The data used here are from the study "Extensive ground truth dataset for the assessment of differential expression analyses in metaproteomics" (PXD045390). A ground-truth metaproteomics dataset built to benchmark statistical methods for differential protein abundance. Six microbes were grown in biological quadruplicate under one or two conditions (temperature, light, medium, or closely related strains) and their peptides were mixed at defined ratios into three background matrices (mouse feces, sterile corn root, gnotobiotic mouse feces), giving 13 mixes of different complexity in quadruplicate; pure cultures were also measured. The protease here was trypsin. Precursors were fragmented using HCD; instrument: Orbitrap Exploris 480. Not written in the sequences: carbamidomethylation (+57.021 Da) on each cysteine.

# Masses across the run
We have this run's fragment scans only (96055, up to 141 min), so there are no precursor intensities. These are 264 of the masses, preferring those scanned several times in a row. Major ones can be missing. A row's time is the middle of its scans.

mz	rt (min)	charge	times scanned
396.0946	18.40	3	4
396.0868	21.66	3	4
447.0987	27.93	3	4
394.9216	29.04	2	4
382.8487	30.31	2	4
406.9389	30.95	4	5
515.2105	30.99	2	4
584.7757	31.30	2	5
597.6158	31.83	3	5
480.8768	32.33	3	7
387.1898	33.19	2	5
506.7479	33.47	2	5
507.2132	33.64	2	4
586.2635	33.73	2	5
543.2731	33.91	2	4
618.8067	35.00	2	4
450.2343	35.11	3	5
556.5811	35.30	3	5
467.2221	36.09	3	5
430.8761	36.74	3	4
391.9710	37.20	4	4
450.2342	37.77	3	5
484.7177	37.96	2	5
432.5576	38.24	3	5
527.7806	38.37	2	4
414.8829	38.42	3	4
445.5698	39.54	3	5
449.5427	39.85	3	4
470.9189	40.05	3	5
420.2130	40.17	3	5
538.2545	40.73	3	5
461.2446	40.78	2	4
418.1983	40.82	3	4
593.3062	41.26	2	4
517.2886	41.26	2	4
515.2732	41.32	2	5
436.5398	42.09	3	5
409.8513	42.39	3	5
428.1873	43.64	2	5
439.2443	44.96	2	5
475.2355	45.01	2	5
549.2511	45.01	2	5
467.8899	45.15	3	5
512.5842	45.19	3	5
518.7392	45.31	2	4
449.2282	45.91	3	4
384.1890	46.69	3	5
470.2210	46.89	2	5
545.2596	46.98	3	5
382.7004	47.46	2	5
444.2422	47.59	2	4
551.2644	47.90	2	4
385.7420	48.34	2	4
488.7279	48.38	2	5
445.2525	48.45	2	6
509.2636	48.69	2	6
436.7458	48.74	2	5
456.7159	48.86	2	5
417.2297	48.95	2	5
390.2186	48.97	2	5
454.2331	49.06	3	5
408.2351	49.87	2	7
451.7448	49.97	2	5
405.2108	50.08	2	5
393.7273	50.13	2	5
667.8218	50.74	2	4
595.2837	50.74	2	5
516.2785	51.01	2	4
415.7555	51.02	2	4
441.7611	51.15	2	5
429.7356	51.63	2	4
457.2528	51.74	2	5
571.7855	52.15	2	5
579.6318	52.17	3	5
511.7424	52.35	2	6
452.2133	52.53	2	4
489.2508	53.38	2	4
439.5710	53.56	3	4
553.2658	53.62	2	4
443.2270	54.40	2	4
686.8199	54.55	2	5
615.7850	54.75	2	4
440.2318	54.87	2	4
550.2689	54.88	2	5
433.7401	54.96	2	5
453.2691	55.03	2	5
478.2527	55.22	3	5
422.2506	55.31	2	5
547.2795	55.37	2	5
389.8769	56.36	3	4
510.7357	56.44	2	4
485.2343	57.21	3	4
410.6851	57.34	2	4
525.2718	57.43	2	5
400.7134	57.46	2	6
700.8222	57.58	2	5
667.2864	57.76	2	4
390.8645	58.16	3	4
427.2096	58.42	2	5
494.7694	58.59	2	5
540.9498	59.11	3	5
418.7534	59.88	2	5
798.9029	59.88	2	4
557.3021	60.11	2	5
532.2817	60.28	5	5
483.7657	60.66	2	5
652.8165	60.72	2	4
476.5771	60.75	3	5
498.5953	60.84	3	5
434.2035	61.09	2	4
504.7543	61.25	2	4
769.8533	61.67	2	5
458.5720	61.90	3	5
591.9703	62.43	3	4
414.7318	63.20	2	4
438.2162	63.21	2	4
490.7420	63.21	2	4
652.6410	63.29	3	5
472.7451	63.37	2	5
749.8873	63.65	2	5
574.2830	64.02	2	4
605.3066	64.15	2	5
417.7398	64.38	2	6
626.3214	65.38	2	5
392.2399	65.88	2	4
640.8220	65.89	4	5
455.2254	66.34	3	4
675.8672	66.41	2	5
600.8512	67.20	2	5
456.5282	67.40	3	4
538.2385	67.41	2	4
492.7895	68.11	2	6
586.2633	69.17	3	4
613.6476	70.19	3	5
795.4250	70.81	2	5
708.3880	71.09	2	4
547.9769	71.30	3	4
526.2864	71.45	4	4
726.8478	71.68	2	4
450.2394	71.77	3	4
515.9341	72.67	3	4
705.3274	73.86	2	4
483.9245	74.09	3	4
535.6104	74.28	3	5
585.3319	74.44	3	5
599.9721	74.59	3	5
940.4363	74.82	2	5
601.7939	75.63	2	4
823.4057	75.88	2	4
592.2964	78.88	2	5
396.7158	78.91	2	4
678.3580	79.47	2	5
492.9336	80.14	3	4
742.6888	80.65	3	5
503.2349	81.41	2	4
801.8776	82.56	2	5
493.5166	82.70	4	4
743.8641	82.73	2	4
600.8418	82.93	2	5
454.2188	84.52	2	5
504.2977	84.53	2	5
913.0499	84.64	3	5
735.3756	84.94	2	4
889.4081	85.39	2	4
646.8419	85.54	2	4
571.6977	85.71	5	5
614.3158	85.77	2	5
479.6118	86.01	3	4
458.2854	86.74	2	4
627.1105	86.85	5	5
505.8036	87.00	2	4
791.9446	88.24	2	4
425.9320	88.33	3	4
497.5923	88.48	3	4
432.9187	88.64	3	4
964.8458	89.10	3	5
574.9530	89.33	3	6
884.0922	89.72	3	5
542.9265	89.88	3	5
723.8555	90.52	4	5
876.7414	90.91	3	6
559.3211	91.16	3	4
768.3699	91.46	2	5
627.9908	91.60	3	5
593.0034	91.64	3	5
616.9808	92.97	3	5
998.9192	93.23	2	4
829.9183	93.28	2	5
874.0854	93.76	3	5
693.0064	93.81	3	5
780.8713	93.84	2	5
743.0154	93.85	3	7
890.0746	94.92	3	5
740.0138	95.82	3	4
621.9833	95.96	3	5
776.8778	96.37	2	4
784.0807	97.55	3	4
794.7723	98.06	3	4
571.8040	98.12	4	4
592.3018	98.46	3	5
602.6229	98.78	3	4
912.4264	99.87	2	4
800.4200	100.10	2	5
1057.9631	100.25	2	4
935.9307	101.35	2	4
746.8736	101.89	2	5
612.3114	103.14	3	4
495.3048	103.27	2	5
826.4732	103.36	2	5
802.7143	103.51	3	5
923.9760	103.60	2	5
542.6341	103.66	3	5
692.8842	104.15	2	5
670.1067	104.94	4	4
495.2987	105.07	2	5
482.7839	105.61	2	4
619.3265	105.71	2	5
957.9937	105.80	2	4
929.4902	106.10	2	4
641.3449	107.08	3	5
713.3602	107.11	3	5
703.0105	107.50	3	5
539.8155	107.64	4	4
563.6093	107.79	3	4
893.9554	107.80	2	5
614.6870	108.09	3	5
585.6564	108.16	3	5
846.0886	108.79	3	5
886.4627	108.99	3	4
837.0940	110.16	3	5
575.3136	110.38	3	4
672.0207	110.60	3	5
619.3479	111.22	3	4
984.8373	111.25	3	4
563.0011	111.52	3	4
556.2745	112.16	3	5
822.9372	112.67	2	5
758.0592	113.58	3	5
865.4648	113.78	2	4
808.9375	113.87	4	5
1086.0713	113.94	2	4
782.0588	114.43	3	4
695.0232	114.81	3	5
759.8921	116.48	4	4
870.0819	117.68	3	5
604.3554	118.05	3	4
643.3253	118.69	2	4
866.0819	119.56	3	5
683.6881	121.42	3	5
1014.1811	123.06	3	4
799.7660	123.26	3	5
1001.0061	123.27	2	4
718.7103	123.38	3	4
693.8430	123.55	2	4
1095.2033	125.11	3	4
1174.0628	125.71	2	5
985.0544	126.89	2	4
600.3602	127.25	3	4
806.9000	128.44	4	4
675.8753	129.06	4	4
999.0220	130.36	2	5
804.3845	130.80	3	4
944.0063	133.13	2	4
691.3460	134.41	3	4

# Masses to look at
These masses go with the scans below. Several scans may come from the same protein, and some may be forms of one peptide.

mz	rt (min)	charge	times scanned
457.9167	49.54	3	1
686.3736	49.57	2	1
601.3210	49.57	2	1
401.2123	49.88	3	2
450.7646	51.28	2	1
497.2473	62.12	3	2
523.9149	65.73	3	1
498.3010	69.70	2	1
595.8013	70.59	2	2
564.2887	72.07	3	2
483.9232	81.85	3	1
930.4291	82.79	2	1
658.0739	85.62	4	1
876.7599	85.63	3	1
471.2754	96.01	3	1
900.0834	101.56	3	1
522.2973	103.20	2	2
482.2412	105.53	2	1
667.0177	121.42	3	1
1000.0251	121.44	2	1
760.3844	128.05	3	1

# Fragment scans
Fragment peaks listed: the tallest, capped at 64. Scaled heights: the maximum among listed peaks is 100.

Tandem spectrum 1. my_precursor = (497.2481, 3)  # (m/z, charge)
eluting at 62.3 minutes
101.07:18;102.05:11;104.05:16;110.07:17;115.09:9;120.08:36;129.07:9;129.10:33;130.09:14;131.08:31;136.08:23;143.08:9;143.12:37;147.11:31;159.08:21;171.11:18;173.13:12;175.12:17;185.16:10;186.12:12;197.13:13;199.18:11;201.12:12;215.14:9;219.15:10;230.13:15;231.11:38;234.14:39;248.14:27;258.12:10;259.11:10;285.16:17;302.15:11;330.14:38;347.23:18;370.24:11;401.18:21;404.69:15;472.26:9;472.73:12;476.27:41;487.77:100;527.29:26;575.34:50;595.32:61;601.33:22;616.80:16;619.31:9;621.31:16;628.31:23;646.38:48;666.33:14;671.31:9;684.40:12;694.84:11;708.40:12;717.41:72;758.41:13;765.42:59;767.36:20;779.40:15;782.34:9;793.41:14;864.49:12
Labelled peaks:
| m/z | ion |
|---|---|
| 175.12 | y1 |
| 472.26 | y4 |
| 758.41 | y7 |
| 616.80 | y11++ |
| 666.33 | y12++ |
| 159.08 | b2 |
| 131.08 | a2 |
| 102.05 | imm(E) |
| 104.05 | imm(M) |
Suggested sequence: SAVDDLMGTKPEAR
Estimated confidence: 90%
Source protein: DNA topoisomerase 4 subunit B (gyrB2, Q1MGC0, Rhizobium johnstonii)
Probable co-eluting peptide: QFAAVEISK [z=2] - y1 147.11, y2 234.14, y3 347.23, y4 476.27, y5 575.34, y6 646.38, y7 717.41

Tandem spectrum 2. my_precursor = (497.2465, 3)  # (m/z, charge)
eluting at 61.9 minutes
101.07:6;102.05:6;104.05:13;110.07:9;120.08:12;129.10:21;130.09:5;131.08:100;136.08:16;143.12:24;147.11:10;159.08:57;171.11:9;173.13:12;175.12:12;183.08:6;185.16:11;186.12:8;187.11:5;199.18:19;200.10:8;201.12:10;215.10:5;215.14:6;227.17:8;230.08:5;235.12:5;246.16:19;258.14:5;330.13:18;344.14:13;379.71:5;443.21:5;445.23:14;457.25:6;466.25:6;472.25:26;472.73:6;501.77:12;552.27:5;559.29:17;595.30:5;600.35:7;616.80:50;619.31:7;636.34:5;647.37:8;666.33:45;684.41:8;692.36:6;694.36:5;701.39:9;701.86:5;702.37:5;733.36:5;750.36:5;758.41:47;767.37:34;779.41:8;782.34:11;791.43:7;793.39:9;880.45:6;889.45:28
Same precursor as scan 1 and at about the same time. The peaks in common include scan 1's b2, y1, y4, y7, y11++ and y12++.
Labelled peaks:
| m/z | ion |
|---|---|
| 175.12 | y1 |
| 246.16 | y2 |
| 472.25 | y4 |
| 600.35 | y5 |
| 701.39 | y6 |
| 758.41 | y7 |
| 379.71 | y7++ |
| 889.45 | y8 |
| 445.23 | y8++ |
| 501.77 | y9++ |
| 559.29 | y10++ |
| 616.80 | y11++ |
| 666.33 | y12++ |
| 701.86 | y13++ |
| 159.08 | b2 |
| 258.14 | b3 |
| 131.08 | a2 |
| 143.12 | internal AV-CO |
| 171.11 | internal AV |
| 187.11 | internal VD-CO |
| 215.10 | internal VD |
| 330.13 | internal VDD |
| 344.14 | internal DDL |
| 443.21 | internal VDDL |
| 102.05 | imm(E) |
| 104.05 | imm(M) |
Suggested sequence: SAVDDLMGTKPEAR
Estimated confidence: 99%
Source protein: DNA topoisomerase 4 subunit B (gyrB2, Q1MGC0, Rhizobium johnstonii)

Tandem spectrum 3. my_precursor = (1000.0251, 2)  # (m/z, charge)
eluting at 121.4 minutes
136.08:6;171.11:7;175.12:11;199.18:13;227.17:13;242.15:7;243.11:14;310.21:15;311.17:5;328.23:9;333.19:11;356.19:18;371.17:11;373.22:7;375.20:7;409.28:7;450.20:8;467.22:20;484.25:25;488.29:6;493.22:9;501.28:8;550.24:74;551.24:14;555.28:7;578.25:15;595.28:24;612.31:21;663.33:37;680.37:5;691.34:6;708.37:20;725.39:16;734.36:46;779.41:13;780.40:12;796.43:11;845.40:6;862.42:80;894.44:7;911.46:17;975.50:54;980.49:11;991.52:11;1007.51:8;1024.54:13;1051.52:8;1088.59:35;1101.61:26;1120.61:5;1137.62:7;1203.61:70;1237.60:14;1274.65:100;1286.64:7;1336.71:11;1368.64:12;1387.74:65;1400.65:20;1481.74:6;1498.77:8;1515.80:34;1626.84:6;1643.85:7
Labelled peaks:
| m/z | ion |
|---|---|
| 175.12 | y1 |
| 333.19 | y3 |
| 493.22 | y4 |
| 550.24 | y5 |
| 663.33 | y6 |
| 734.36 | y7 |
| 862.42 | y8 |
| 975.50 | y9 |
| 1088.59 | y10 |
| 1203.61 | y11 |
| 1274.65 | y12 |
| 1387.74 | y13 |
| 1515.80 | y14 |
| 1643.85 | y15 |
| 171.11 | b2 |
| 242.15 | b3 |
| 356.19 | b4 |
| 484.25 | b5 |
| 612.31 | b6 |
| 725.39 | b7 |
| 796.43 | b8 |
| 911.46 | b9 |
| 1024.54 | b10 |
| 1137.62 | b11 |
| 845.40 | y8-NH3 |
| 1498.77 | y14-NH3 |
| 467.22 | b5-NH3 |
| 595.28 | b6-NH3 |
| 708.37 | b7-NH3 |
| 779.41 | b8-NH3 |
| 894.44 | b9-NH3 |
| 1007.51 | b10-NH3 |
| 199.18 | internal LI-CO |
| 227.17 | internal LI |
| 243.11 | internal NQ |
| 371.17 | internal NQQ |
Suggested sequence: LGANQQLADLIQALGCGTR
Estimated confidence: 99%
Source protein: DNA topoisomerase 4 subunit B (gyrB2, Q1MGC0, Rhizobium johnstonii)

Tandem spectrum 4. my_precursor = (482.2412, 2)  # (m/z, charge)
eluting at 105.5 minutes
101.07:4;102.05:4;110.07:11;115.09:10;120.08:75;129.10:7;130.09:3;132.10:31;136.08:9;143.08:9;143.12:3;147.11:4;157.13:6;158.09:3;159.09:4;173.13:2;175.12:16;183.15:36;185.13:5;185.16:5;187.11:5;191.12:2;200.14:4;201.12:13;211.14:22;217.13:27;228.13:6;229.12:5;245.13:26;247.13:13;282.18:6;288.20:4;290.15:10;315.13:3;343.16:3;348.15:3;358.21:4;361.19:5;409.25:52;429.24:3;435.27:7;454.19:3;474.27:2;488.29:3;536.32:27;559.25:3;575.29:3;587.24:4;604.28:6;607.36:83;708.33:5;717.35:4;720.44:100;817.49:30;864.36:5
Labelled peaks:
| m/z | ion |
|---|---|
| 132.10 | y1 |
| 247.13 | y2 |
| 143.08 | b2 |
| 290.15 | b3 |
| 361.19 | b4 |
| 604.28 | b6 |
| 717.35 | b7 |
| 229.12 | y2-H2O |
| 587.24 | b6-NH3 |
| 115.09 | a2 |
| 315.13 | internal AEN |
| 343.16 | internal NLD |
| 348.15 | internal FAE |
| 102.05 | imm(E) |
| 120.08 | imm(F) |
Suggested sequence: AAFAENLDI
Estimated confidence: 99%
Source protein: DNA topoisomerase 4 subunit B (gyrB2, Q1MGC0, Rhizobium johnstonii)
Probable co-eluting peptide: FPLATFLR [z=2] - y1 175.12, b2 245.13, y2 288.20, b3 358.21, y3 435.27, y4 536.32, y5 607.36, y6 720.44, y7 817.49

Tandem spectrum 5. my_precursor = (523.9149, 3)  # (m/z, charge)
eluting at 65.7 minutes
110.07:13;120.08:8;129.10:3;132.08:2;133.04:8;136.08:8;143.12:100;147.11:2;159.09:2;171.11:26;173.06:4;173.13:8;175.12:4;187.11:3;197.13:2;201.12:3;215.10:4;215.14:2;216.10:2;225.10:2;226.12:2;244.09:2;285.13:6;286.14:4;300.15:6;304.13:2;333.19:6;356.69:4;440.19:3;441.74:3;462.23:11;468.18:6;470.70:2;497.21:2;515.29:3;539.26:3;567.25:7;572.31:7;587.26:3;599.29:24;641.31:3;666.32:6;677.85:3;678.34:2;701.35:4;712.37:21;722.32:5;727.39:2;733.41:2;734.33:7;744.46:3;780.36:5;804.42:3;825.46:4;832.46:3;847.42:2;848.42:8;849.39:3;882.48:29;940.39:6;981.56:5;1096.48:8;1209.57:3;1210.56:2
Labelled peaks:
| m/z | ion |
|---|---|
| 147.11 | y1 |
| 587.26 | y5 |
| 734.33 | y6 |
| 847.42 | y7 |
| 285.13 | b2 |
| 497.21 | b4 |
| 722.32 | b6 |
| 129.10 | y1-H2O |
| 110.07 | imm(H) |
| 120.08 | imm(F) |
| 848.42 | y7 iso1 |
Suggested sequence: FHPDPQIFGDHMK via the M+1 peak
Estimated confidence: 80%
Other contenders: anything else, probability 20%
Source protein: DNA topoisomerase 4 subunit B (gyrB2, Q1MGC0, Rhizobium johnstonii), if the peptide is right

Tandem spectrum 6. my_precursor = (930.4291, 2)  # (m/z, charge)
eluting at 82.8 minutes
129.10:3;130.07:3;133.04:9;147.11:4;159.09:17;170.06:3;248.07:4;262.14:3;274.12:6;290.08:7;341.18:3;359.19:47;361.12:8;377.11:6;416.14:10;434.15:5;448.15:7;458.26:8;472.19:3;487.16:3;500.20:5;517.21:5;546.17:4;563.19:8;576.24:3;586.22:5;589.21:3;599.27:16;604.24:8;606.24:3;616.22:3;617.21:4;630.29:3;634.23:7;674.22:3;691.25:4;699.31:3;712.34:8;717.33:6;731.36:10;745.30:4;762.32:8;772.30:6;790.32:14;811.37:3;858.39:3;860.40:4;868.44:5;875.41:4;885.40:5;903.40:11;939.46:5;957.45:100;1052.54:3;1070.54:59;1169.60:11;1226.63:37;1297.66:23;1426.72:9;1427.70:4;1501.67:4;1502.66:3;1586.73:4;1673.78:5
Labelled peaks:
| m/z | ion |
|---|---|
| 147.11 | y1 |
| 262.14 | y2 |
| 359.19 | y3 |
| 458.26 | y4 |
| 731.36 | y7 |
| 860.40 | y8 |
| 957.45 | y9 |
| 1070.54 | y10 |
| 1169.60 | y11 |
| 1226.63 | y12 |
| 1297.66 | y13 |
| 1426.72 | y14 |
| 1586.73 | y15 |
| 1673.78 | y16 |
| 274.12 | b2 |
| 434.15 | b3 |
| 563.19 | b4 |
| 634.23 | b5 |
| 691.25 | b6 |
| 790.32 | b7 |
| 903.40 | b8 |
| 1501.67 | b14 |
| 129.10 | y1-H2O |
| 341.18 | y3-H2O |
| 416.14 | b3-H2O |
| 616.22 | b5-H2O |
| 772.30 | b7-H2O |
| 885.40 | b8-H2O |
| 606.24 | a5 |
| 762.32 | a7 |
| 875.41 | a8 |
| 248.07 | internal SC |
| 290.08 | internal CE |
| 361.12 | internal CEA |
| 377.11 | internal SCE |
| 448.15 | internal SCEA |
| 500.20 | internal PEGSE |
| 599.27 | internal PEGSEV |
| 133.04 | imm(C(cam)) |
| 159.09 | imm(W) |
Suggested sequence: WSCEAGVLPEGSEVPDK
Estimated confidence: 99%
Source protein: DNA topoisomerase 4 subunit B (gyrB2, Q1MGC0, Rhizobium johnstonii)

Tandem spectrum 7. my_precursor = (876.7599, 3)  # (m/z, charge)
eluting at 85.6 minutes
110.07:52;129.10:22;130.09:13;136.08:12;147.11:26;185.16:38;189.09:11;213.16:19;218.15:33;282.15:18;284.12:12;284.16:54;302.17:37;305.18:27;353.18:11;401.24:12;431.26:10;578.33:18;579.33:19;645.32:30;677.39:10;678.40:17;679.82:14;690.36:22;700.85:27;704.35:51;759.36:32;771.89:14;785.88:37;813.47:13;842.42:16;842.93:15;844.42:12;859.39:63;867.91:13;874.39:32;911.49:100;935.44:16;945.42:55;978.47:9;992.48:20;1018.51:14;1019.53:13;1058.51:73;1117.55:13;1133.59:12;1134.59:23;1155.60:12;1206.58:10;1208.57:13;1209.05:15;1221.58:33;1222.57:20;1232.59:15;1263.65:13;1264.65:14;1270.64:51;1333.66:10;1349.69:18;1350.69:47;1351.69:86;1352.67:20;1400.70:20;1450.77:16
Labelled peaks:
| m/z | ion |
|---|---|
| 147.11 | y1 |
| 218.15 | y2 |
| 305.18 | y3 |
| 645.32 | y6 |
| 759.36 | y7 |
| 874.39 | y8 |
| 945.42 | y9 |
| 1058.51 | y10 |
| 679.82 | y12++ |
| 859.39 | y15++ |
| 1208.57 | y21++ |
| 213.16 | b2 |
| 911.49 | b8 |
| 1270.64 | b11 |
| 704.35 | b12++ |
| 785.88 | b13++ |
| 842.42 | b14++ |
| 992.48 | b17++ |
| 129.10 | y1-H2O |
| 130.09 | y1-NH3 |
| 185.16 | a2 |
| 110.07 | imm(H) |
| 136.08 | imm(Y) |
Suggested sequence: IVENALRDPFDHYLADNPNESAK
Estimated confidence: 99%
Source protein: DNA topoisomerase 4 subunit B (gyrB2, Q1MGC0, Rhizobium johnstonii)

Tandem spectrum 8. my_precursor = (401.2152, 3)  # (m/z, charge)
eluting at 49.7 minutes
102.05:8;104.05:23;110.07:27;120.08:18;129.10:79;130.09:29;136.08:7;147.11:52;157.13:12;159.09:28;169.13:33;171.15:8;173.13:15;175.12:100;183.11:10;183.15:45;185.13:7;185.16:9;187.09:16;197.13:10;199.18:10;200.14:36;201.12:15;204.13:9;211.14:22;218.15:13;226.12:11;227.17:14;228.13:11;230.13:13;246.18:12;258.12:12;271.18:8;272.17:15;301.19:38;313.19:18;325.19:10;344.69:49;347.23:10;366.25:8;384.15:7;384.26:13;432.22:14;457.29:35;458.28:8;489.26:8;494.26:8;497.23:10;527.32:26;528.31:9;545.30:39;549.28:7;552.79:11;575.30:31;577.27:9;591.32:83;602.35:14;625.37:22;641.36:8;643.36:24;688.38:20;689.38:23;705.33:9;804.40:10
Labelled peaks:
| m/z | ion |
|---|---|
| 147.11 | y1 |
| 204.13 | y2 |
| 301.19 | y3 |
| 528.31 | y5 |
| 625.37 | y6 |
| 313.19 | y6++ |
| 552.79 | y10++ |
| 197.13 | b2 |
| 577.27 | b5 |
| 129.10 | y1-H2O |
| 130.09 | y1-NH3 |
| 169.13 | a2 |
| 549.28 | a5 |
| 325.19 | internal PQV |
| 102.05 | imm(E) |
| 110.07 | imm(H) |
Suggested sequence: PVENHPQVPGK
Estimated confidence: 99%
Source protein: DNA topoisomerase 4 subunit B (gyrB2, Q1MGC0, Rhizobium johnstonii)

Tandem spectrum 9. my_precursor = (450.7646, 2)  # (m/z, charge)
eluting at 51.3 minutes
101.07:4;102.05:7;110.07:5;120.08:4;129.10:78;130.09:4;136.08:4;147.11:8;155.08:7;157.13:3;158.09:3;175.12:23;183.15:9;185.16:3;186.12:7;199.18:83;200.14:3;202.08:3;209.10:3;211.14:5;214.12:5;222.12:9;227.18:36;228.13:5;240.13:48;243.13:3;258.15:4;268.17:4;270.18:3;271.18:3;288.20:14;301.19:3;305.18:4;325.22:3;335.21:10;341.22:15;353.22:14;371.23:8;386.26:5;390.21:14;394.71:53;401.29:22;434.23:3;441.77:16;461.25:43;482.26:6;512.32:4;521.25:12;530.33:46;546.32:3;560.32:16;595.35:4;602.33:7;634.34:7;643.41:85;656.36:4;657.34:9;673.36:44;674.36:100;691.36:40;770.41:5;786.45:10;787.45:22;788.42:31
Labelled peaks:
| m/z | ion |
|---|---|
| 175.12 | y1 |
| 390.21 | y4 |
| 461.25 | y5 |
| 560.32 | y6 |
| 674.36 | y7 |
| 787.45 | y8 |
| 227.18 | b2 |
| 341.22 | b3 |
| 158.09 | y1-NH3 |
| 222.12 | y5-H2O++ |
| 770.41 | y8-NH3 |
| 199.18 | a2 |
| 240.13 | internal VAS-H2O |
| 258.15 | internal VAS |
Suggested sequence: ILNVASAGR
Estimated confidence: 95%
Source protein: DNA topoisomerase 4 subunit B (gyrB2, Q1MGC0, Rhizobium johnstonii)
Probable co-eluting peptide: LPGISESAK [z=2] - y1 147.11, b2 211.14, b3 268.17, y3 305.18, y4 434.23, y5 521.25, y6 634.34, y7 691.36, y8 788.42

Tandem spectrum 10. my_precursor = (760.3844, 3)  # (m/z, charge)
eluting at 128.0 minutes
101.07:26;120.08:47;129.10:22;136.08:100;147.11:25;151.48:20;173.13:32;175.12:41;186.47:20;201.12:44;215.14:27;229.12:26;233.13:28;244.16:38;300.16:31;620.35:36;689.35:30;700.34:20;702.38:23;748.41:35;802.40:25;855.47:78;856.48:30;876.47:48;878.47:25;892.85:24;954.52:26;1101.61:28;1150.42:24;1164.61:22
Labelled peaks: no ion series assigned
Suggested sequence: no peptide assigned

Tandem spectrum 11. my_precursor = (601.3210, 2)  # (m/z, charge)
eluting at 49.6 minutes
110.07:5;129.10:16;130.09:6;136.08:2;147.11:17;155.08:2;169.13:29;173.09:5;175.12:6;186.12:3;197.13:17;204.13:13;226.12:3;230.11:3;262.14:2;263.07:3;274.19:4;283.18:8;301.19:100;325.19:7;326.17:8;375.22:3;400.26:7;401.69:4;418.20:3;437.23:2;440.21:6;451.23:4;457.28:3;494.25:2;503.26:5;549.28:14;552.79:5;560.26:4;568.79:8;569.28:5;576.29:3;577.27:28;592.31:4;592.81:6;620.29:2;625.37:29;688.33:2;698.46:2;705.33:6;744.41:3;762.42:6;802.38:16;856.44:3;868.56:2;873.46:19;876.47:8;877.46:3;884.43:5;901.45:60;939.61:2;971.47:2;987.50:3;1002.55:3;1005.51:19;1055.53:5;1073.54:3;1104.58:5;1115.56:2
Same neutral mass as scan 8, at another charge and at about the same time. The peaks in common include that scan's b2, b5, y1, y2, y3, y6 and y10++.
Labelled peaks:
| m/z | ion |
|---|---|
| 147.11 | y1 |
| 204.13 | y2 |
| 301.19 | y3 |
| 400.26 | y4 |
| 625.37 | y6 |
| 762.42 | y7 |
| 876.47 | y8 |
| 1005.51 | y9 |
| 503.26 | y9++ |
| 1104.58 | y10 |
| 552.79 | y10++ |
| 197.13 | b2 |
| 326.17 | b3 |
| 440.21 | b4 |
| 577.27 | b5 |
| 802.38 | b7 |
| 401.69 | b7++ |
| 901.45 | b8 |
| 451.23 | b8++ |
| 1055.53 | b10 |
| 129.10 | y1-H2O |
| 130.09 | y1-NH3 |
| 186.12 | y2-H2O |
| 283.18 | y3-H2O |
| 987.50 | y9-H2O |
| 494.25 | y9-H2O++ |
| 884.43 | b8-NH3 |
| 169.13 | a2 |
| 549.28 | a5 |
| 873.46 | a8 |
| 592.31 | prec-H2O++ |
| 592.81 | prec-NH3++ |
| 155.08 | internal PG |
| 226.12 | internal PQ |
| 325.19 | internal PQV |
| 110.07 | imm(H) |
Suggested sequence: PVENHPQVPGK
Estimated confidence: 99%
Source protein: DNA topoisomerase 4 subunit B (gyrB2, Q1MGC0, Rhizobium johnstonii)

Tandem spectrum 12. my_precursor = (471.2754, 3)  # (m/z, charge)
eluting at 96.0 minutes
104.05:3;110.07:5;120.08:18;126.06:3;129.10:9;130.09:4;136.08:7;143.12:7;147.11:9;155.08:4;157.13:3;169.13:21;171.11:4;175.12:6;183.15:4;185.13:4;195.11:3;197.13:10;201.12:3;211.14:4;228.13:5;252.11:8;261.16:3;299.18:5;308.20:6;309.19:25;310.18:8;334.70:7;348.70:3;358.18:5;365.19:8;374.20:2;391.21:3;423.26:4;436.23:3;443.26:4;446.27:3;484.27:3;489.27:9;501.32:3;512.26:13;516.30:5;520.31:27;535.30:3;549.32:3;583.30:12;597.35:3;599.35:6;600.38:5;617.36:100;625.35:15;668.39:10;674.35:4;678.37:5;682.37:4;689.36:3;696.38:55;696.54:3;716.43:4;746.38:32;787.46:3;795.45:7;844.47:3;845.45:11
Labelled peaks:
| m/z | ion |
|---|---|
| 147.11 | y1 |
| 310.18 | y2 |
| 423.26 | y3 |
| 520.31 | y4 |
| 617.36 | y5 |
| 309.19 | y5++ |
| 716.43 | y6 |
| 252.11 | b3 |
| 365.19 | b4 |
| 512.26 | b5 |
| 625.35 | b6 |
| 696.38 | b7 |
| 348.70 | b7++ |
| 795.45 | b8 |
| 129.10 | y1-H2O |
| 130.09 | y1-NH3 |
| 678.37 | b7-H2O |
| 484.27 | a5 |
| 597.35 | a6 |
| 668.39 | a7 |
| 143.12 | internal AV-CO |
| 157.13 | internal LA-CO |
| 169.13 | internal VP-CO |
| 171.11 | internal AV |
| 183.15 | internal PL-CO |
| 185.13 | internal LA |
| 195.11 | internal PP |
| 197.13 | internal VP |
| 211.14 | internal PL |
| 261.16 | internal LF |
| 308.20 | internal PPL |
| 110.07 | imm(H) |
| 120.08 | imm(F) |
| 136.08 | imm(Y) |
Suggested sequence: GGHLFLAVPPLYK
Estimated confidence: 99%
Source protein: DNA topoisomerase 4 subunit B (gyrB2, Q1MGC0, Rhizobium johnstonii)

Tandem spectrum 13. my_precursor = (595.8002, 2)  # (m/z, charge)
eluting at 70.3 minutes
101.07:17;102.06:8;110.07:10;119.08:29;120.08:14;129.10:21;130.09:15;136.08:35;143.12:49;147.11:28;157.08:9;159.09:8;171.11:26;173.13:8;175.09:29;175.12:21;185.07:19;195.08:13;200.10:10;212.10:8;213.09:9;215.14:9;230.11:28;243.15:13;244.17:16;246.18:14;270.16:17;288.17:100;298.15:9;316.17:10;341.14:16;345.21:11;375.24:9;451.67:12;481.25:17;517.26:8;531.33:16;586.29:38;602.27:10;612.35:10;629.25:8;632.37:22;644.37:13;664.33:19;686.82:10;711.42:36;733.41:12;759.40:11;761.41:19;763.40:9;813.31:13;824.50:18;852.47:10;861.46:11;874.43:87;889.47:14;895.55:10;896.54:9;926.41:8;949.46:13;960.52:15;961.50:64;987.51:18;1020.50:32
Labelled peaks: no ion series assigned
Suggested sequence: not identified

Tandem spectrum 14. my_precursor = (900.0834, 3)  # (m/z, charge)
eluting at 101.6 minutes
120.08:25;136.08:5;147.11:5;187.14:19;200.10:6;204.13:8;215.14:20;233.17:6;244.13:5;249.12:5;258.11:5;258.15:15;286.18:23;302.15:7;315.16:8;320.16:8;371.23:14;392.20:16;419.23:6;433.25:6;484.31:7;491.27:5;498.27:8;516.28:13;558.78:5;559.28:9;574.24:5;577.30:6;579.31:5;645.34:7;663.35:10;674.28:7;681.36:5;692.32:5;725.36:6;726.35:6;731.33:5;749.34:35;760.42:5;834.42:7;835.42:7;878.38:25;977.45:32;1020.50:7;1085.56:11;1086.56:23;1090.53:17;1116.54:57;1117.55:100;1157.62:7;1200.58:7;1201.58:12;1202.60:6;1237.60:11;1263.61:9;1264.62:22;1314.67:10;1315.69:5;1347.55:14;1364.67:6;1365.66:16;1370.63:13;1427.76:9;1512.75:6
Labelled peaks:
| m/z | ion |
|---|---|
| 147.11 | y1 |
| 419.23 | y5 |
| 577.30 | y7 |
| 692.32 | y8 |
| 749.34 | y9 |
| 878.38 | y10 |
| 977.45 | y11 |
| 1090.53 | y12 |
| 1237.60 | y13 |
| 1347.55 | b13 |
| 559.28 | y7-H2O |
| 731.33 | y9-H2O |
| 258.11 | internal AEG |
| 120.08 | imm(F) |
Suggested sequence: LADCSQNTAEGAELFIVEGDSAGGSAK via the M+1 peak
Estimated confidence: 90%
Source protein: DNA topoisomerase 4 subunit B (gyrB2, Q1MGC0, Rhizobium johnstonii)

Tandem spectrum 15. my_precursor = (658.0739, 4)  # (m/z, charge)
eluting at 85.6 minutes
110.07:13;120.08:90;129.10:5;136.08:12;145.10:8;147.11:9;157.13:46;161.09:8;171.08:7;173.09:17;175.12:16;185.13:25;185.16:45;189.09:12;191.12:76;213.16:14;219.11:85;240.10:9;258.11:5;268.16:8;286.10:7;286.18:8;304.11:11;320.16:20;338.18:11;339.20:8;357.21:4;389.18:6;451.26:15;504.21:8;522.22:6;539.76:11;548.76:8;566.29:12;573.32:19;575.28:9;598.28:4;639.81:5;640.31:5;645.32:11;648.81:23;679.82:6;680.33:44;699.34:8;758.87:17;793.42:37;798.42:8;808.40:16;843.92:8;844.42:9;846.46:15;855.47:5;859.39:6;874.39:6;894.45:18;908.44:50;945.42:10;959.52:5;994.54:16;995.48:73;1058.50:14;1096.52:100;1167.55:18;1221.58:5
Labelled peaks:
| m/z | ion |
|---|---|
| 147.11 | y1 |
| 645.32 | y6 |
| 874.39 | y8 |
| 945.42 | y9 |
| 1058.50 | y10 |
| 1221.58 | y11 |
| 679.82 | y12++ |
| 859.39 | y15++ |
| 213.16 | b2 |
| 129.10 | y1-H2O |
| 185.16 | a2 |
| 110.07 | imm(H) |
| 120.08 | imm(F) |
| 136.08 | imm(Y) |
Suggested sequence: IVENALRDPFDHYLADNPNESAK via the M+1 peak
Estimated confidence: 85%
Other contenders: anything else, probability 15%
Source protein: DNA topoisomerase 4 subunit B (gyrB2, Q1MGC0, Rhizobium johnstonii)

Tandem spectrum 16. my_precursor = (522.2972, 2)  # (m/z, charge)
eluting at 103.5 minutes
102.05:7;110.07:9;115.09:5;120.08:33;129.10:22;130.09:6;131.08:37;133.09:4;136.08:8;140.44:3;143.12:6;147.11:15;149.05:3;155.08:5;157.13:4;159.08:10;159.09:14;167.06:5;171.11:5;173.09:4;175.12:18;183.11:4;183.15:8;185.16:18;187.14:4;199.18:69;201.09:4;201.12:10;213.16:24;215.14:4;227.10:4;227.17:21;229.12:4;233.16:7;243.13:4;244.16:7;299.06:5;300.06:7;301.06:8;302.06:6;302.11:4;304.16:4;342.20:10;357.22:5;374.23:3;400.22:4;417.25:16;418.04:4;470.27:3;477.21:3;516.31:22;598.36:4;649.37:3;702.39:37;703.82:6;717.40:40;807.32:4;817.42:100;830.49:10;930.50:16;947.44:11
Labelled peaks:
| m/z | ion |
|---|---|
| 175.12 | y1 |
| 304.16 | y2 |
| 417.25 | y3 |
| 516.31 | y4 |
| 702.39 | y5 |
| 817.42 | y6 |
| 930.50 | y7 |
| 227.17 | b2 |
| 342.20 | b3 |
| 400.22 | y3-NH3 |
| 199.18 | a2 |
| 185.16 | internal VI-CO |
| 201.12 | internal LD-CO |
| 213.16 | internal VI |
| 215.14 | internal IE-CO |
| 229.12 | internal LD |
| 243.13 | internal IE |
| 302.11 | internal DW |
| 102.05 | imm(E) |
| 159.09 | imm(W) |
Suggested sequence: LLDWVIER
Estimated confidence: 99%
Source protein: DNA topoisomerase 4 subunit B (gyrB2, Q1MGC0, Rhizobium johnstonii)

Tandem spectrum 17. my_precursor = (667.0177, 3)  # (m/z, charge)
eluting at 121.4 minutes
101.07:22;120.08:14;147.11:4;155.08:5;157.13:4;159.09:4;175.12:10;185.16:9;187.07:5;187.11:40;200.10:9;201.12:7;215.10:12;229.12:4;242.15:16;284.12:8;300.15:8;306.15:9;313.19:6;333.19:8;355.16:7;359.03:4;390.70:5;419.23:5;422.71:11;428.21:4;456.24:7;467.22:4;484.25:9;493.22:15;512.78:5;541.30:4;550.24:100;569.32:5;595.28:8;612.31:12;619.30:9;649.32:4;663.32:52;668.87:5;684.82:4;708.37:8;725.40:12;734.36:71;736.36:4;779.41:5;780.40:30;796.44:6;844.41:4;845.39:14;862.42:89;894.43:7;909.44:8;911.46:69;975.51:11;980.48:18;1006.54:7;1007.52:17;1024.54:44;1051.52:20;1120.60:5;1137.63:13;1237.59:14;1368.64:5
Same neutral mass as scan 3, in a different charge state and at about the same time. Recurring here: scan 3's y1, y3, y4, y5, y6, y7, y8 and y9.
Labelled peaks:
| m/z | ion |
|---|---|
| 175.12 | y1 |
| 333.19 | y3 |
| 493.22 | y4 |
| 550.24 | y5 |
| 663.32 | y6 |
| 734.36 | y7 |
| 862.42 | y8 |
| 975.51 | y9 |
| 242.15 | b3 |
| 484.25 | b5 |
| 612.31 | b6 |
| 725.40 | b7 |
| 796.44 | b8 |
| 911.46 | b9 |
| 1024.54 | b10 |
| 1137.63 | b11 |
| 844.41 | y8-H2O |
| 845.39 | y8-NH3 |
| 422.71 | y8-H2O++ |
| 467.22 | b5-NH3 |
| 595.28 | b6-NH3 |
| 708.37 | b7-NH3 |
| 779.41 | b8-NH3 |
| 894.43 | b9-NH3 |
| 1006.54 | b10-H2O |
| 1007.52 | b10-NH3 |
| 1120.60 | b11-NH3 |
| 187.07 | internal AD |
| 200.10 | internal QA |
| 201.12 | internal DL-CO |
| 229.12 | internal DL |
| 300.15 | internal LAD |
| 313.19 | internal QLA |
| 428.21 | internal QLAD |
| 101.07 | imm(Q) |
Suggested sequence: LGANQQLADLIQALGCGTR
Estimated confidence: 99%
Source protein: DNA topoisomerase 4 subunit B (gyrB2, Q1MGC0, Rhizobium johnstonii)
Probable co-eluting peptide: DVSAFLMWAAEPHLEER [z=3] - b2 215.10, y6 780.40, y7 909.44, y8 980.48, y9 1051.52, y10 1237.59, y11 1368.64

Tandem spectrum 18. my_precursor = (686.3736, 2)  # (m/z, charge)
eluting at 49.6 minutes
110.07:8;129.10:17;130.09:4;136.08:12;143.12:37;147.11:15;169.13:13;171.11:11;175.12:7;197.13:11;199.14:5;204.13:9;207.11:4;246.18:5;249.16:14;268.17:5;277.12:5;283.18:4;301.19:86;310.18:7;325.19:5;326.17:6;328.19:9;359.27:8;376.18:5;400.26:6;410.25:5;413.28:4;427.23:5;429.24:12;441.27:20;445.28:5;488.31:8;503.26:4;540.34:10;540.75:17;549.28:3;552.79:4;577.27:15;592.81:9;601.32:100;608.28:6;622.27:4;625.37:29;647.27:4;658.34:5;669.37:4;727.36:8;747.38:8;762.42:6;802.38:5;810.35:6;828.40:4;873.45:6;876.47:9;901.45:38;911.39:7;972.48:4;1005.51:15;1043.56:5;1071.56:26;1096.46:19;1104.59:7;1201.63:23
Against scan 11, this peptide measures about 170.11 Da heavier. The peaks in common include that scan's y3, y4, y6, y7, y8, y9, y9++ and y10++. Shifted by that mass: that scan's b5 to 747.38 (b7 here), b7 to 972.48 (b9 here), b8 to 1071.56 (b10 here).
Labelled peaks:
| m/z | ion |
|---|---|
| 147.11 | y1 |
| 204.13 | y2 |
| 301.19 | y3 |
| 400.26 | y4 |
| 625.37 | y6 |
| 762.42 | y7 |
| 876.47 | y8 |
| 1005.51 | y9 |
| 503.26 | y9++ |
| 552.79 | y10++ |
| 1201.63 | y11 |
| 601.32 | y11++ |
| 171.11 | b2 |
| 268.17 | b3 |
| 747.38 | b7 |
| 972.48 | b9 |
| 1071.56 | b10 |
| 129.10 | y1-H2O |
| 130.09 | y1-NH3 |
| 283.18 | y3-H2O |
| 592.81 | y11-NH3++ |
| 143.12 | a2 |
| 1043.56 | a10 |
| 169.13 | internal PV-CO |
| 197.13 | internal PV |
| 325.19 | internal PQV |
| 326.17 | internal PVE |
| 577.27 | internal PVENH |
| 110.07 | imm(H) |
Suggested sequence: GIPVENHPQVPGK
Estimated confidence: 99%
Source protein: DNA topoisomerase 4 subunit B (gyrB2, Q1MGC0, Rhizobium johnstonii)

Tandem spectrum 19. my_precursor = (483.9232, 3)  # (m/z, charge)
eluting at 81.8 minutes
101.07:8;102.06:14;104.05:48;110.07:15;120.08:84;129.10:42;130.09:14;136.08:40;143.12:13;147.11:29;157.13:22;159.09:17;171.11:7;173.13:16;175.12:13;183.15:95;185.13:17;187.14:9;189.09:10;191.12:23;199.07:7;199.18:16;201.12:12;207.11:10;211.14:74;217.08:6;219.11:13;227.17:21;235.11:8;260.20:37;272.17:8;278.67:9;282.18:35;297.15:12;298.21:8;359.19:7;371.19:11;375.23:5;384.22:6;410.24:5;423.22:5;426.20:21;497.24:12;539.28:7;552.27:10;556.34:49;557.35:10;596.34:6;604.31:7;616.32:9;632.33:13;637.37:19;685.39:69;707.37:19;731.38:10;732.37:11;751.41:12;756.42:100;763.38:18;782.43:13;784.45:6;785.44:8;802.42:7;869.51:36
Labelled peaks:
| m/z | ion |
|---|---|
| 147.11 | y1 |
| 260.20 | y2 |
| 556.34 | y5 |
| 278.67 | y5++ |
| 632.33 | b6 |
| 763.38 | b7 |
| 129.10 | y1-H2O |
| 130.09 | y1-NH3 |
| 297.15 | internal PAQ |
| 410.24 | internal PAQL |
| 101.07 | imm(Q) |
| 102.06 | imm(E) |
| 104.05 | imm(M) |
| 120.08 | imm(F) |
Suggested sequence: FKGLGEMMPAQLK
Estimated confidence: 85%
Other contenders: anything else, probability 15%
Source protein: DNA topoisomerase 4 subunit B (gyrB2, Q1MGC0, Rhizobium johnstonii)

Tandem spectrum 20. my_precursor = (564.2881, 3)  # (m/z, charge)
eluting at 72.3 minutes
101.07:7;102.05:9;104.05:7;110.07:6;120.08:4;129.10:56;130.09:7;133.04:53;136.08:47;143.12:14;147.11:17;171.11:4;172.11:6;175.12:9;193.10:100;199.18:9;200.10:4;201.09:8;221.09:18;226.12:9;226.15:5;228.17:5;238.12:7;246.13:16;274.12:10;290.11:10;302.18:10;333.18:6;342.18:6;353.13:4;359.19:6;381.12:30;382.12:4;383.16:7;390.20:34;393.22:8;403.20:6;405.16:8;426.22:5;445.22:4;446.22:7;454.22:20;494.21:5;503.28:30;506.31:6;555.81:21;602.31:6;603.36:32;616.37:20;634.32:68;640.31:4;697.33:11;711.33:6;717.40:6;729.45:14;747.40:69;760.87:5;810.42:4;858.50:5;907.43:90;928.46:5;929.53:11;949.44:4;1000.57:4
Labelled peaks:
| m/z | ion |
|---|---|
| 175.12 | y1 |
| 426.22 | y3 |
| 640.31 | y5 |
| 697.33 | y6 |
| 810.42 | y7 |
| 760.87 | y14++ |
| 171.11 | b2 |
| 143.12 | a2 |
| 101.07 | imm(Q) |
| 102.05 | imm(E) |
| 110.07 | imm(H) |
Suggested sequence: GLPQGGLEELGDVHNR
Estimated confidence: 90%
Source protein: DNA topoisomerase 4 subunit B (gyrB2, Q1MGC0, Rhizobium johnstonii)
Probable co-eluting peptide: GYCLMIGGEK [z=2] - y1 147.11, b2 221.09, y3 333.18, b3 381.12, y4 390.20, b4 494.21, y5 503.28, y6 634.32, y7 747.40, y8 907.43

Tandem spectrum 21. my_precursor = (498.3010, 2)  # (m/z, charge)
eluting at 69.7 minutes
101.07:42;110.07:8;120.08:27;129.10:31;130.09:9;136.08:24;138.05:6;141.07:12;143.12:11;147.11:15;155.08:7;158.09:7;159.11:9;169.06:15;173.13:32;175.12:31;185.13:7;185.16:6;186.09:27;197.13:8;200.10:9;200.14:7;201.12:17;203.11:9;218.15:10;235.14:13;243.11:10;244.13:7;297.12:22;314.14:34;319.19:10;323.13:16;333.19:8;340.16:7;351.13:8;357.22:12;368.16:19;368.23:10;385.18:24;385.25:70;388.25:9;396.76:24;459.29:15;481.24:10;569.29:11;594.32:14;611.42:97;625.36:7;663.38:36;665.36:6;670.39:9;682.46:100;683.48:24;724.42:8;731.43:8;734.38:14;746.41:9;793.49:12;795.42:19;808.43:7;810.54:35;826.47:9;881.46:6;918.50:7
Labelled peaks:
| m/z | ion |
|---|---|
| 175.12 | y1 |
| 385.25 | y3 |
| 611.42 | y5 |
| 682.46 | y6 |
| 186.09 | b2 |
| 314.14 | b3 |
| 385.18 | b4 |
| 368.23 | y3-NH3 |
| 793.49 | y7-NH3 |
| 169.06 | b2-NH3 |
| 297.12 | b3-NH3 |
| 368.16 | b4-NH3 |
| 481.24 | b5-NH3 |
| 594.32 | b6-NH3 |
| 158.09 | a2 |
| 185.13 | internal AI |
| 200.10 | internal QA |
| 243.11 | internal NQ |
| 101.07 | imm(Q) |
Suggested sequence: ANQAILPLR
Estimated confidence: 80%
Other contenders: anything else, probability 20%
Source protein: DNA topoisomerase 4 subunit B (gyrB2, Q1MGC0, Rhizobium johnstonii), if the peptide is right

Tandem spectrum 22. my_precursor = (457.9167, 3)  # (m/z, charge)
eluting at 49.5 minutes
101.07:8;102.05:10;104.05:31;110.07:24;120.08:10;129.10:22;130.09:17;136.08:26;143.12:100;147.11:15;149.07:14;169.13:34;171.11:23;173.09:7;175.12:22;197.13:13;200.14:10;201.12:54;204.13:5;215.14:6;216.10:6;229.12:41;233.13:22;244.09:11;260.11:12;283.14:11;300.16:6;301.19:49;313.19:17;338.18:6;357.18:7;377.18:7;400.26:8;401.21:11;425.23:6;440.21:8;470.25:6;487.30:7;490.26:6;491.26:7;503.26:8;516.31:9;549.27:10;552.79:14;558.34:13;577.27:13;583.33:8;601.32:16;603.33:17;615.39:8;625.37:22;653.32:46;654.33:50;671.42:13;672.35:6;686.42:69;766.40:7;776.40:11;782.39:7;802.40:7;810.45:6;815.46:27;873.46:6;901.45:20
Same neutral mass as scan 18, in a different charge state and at about the same time. Recurring here: scan 18's y1, y2, y3, y4, y6, y9++, y10++ and y11++.
Labelled peaks:
| m/z | ion |
|---|---|
| 147.11 | y1 |
| 204.13 | y2 |
| 301.19 | y3 |
| 400.26 | y4 |
| 625.37 | y6 |
| 313.19 | y6++ |
| 503.26 | y9++ |
| 552.79 | y10++ |
| 601.32 | y11++ |
| 401.21 | y11+++ |
| 171.11 | b2 |
| 129.10 | y1-H2O |
| 130.09 | y1-NH3 |
| 143.12 | a2 |
| 577.27 | internal PVENH |
| 101.07 | imm(Q) |
| 102.05 | imm(E) |
| 110.07 | imm(H) |
Suggested sequence: GIPVENHPQVPGK
Estimated confidence: 99%
Source protein: DNA topoisomerase 4 subunit B (gyrB2, Q1MGC0, Rhizobium johnstonii)
Probable co-eluting peptide: VEAVNAALK [z=2] - b2 229.12, b3 300.16, y5 516.31, y6 615.39, y7 686.42, y8 815.46

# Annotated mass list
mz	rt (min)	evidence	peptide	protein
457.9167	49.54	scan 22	GIPVENHPQVPGK	gyrB2
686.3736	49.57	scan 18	GIPVENHPQVPGK	gyrB2
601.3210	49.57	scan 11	PVENHPQVPGK	gyrB2
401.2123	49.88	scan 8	PVENHPQVPGK	gyrB2
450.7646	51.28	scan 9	ILNVASAGR	gyrB2
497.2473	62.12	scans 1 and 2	SAVDDLMGTKPEAR	gyrB2
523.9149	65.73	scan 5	FHPDPQIFGDHMK via the M+1 peak (uncertain)	gyrB2, if the peptide is right
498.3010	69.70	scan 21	ANQAILPLR (uncertain)	gyrB2, if the peptide is right
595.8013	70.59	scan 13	not assigned	-
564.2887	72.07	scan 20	GLPQGGLEELGDVHNR	gyrB2
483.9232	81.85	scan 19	FKGLGEMMPAQLK	gyrB2
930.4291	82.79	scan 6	WSCEAGVLPEGSEVPDK	gyrB2
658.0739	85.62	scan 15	IVENALRDPFDHYLADNPNESAK via the M+1 peak	gyrB2
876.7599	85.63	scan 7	IVENALRDPFDHYLADNPNESAK	gyrB2
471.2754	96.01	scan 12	GGHLFLAVPPLYK	gyrB2
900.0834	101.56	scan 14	LADCSQNTAEGAELFIVEGDSAGGSAK via the M+1 peak	gyrB2
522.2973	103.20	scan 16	LLDWVIER	gyrB2
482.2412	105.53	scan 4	AAFAENLDI	gyrB2
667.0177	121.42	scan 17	LGANQQLADLIQALGCGTR	gyrB2
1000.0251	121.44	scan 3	LGANQQLADLIQALGCGTR	gyrB2
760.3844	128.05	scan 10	not assigned	-

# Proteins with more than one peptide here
- Scans 1, 2, 3, 4, 6, 7, 8, 9, 11, 12, 14, 15, 16, 17, 18, 19, 20 and 22: 13 peptides of DNA topoisomerase 4 subunit B (gyrB2, Q1MGC0, Rhizobium johnstonii). These scans cover residues 132-144, 204-219, 262-278, 412-442, 470-496, 513-521, 524-542, 586-598, 633-645, 671-684 and 692-700 of its 700 residues. Scans 5 and 21 may belong here too.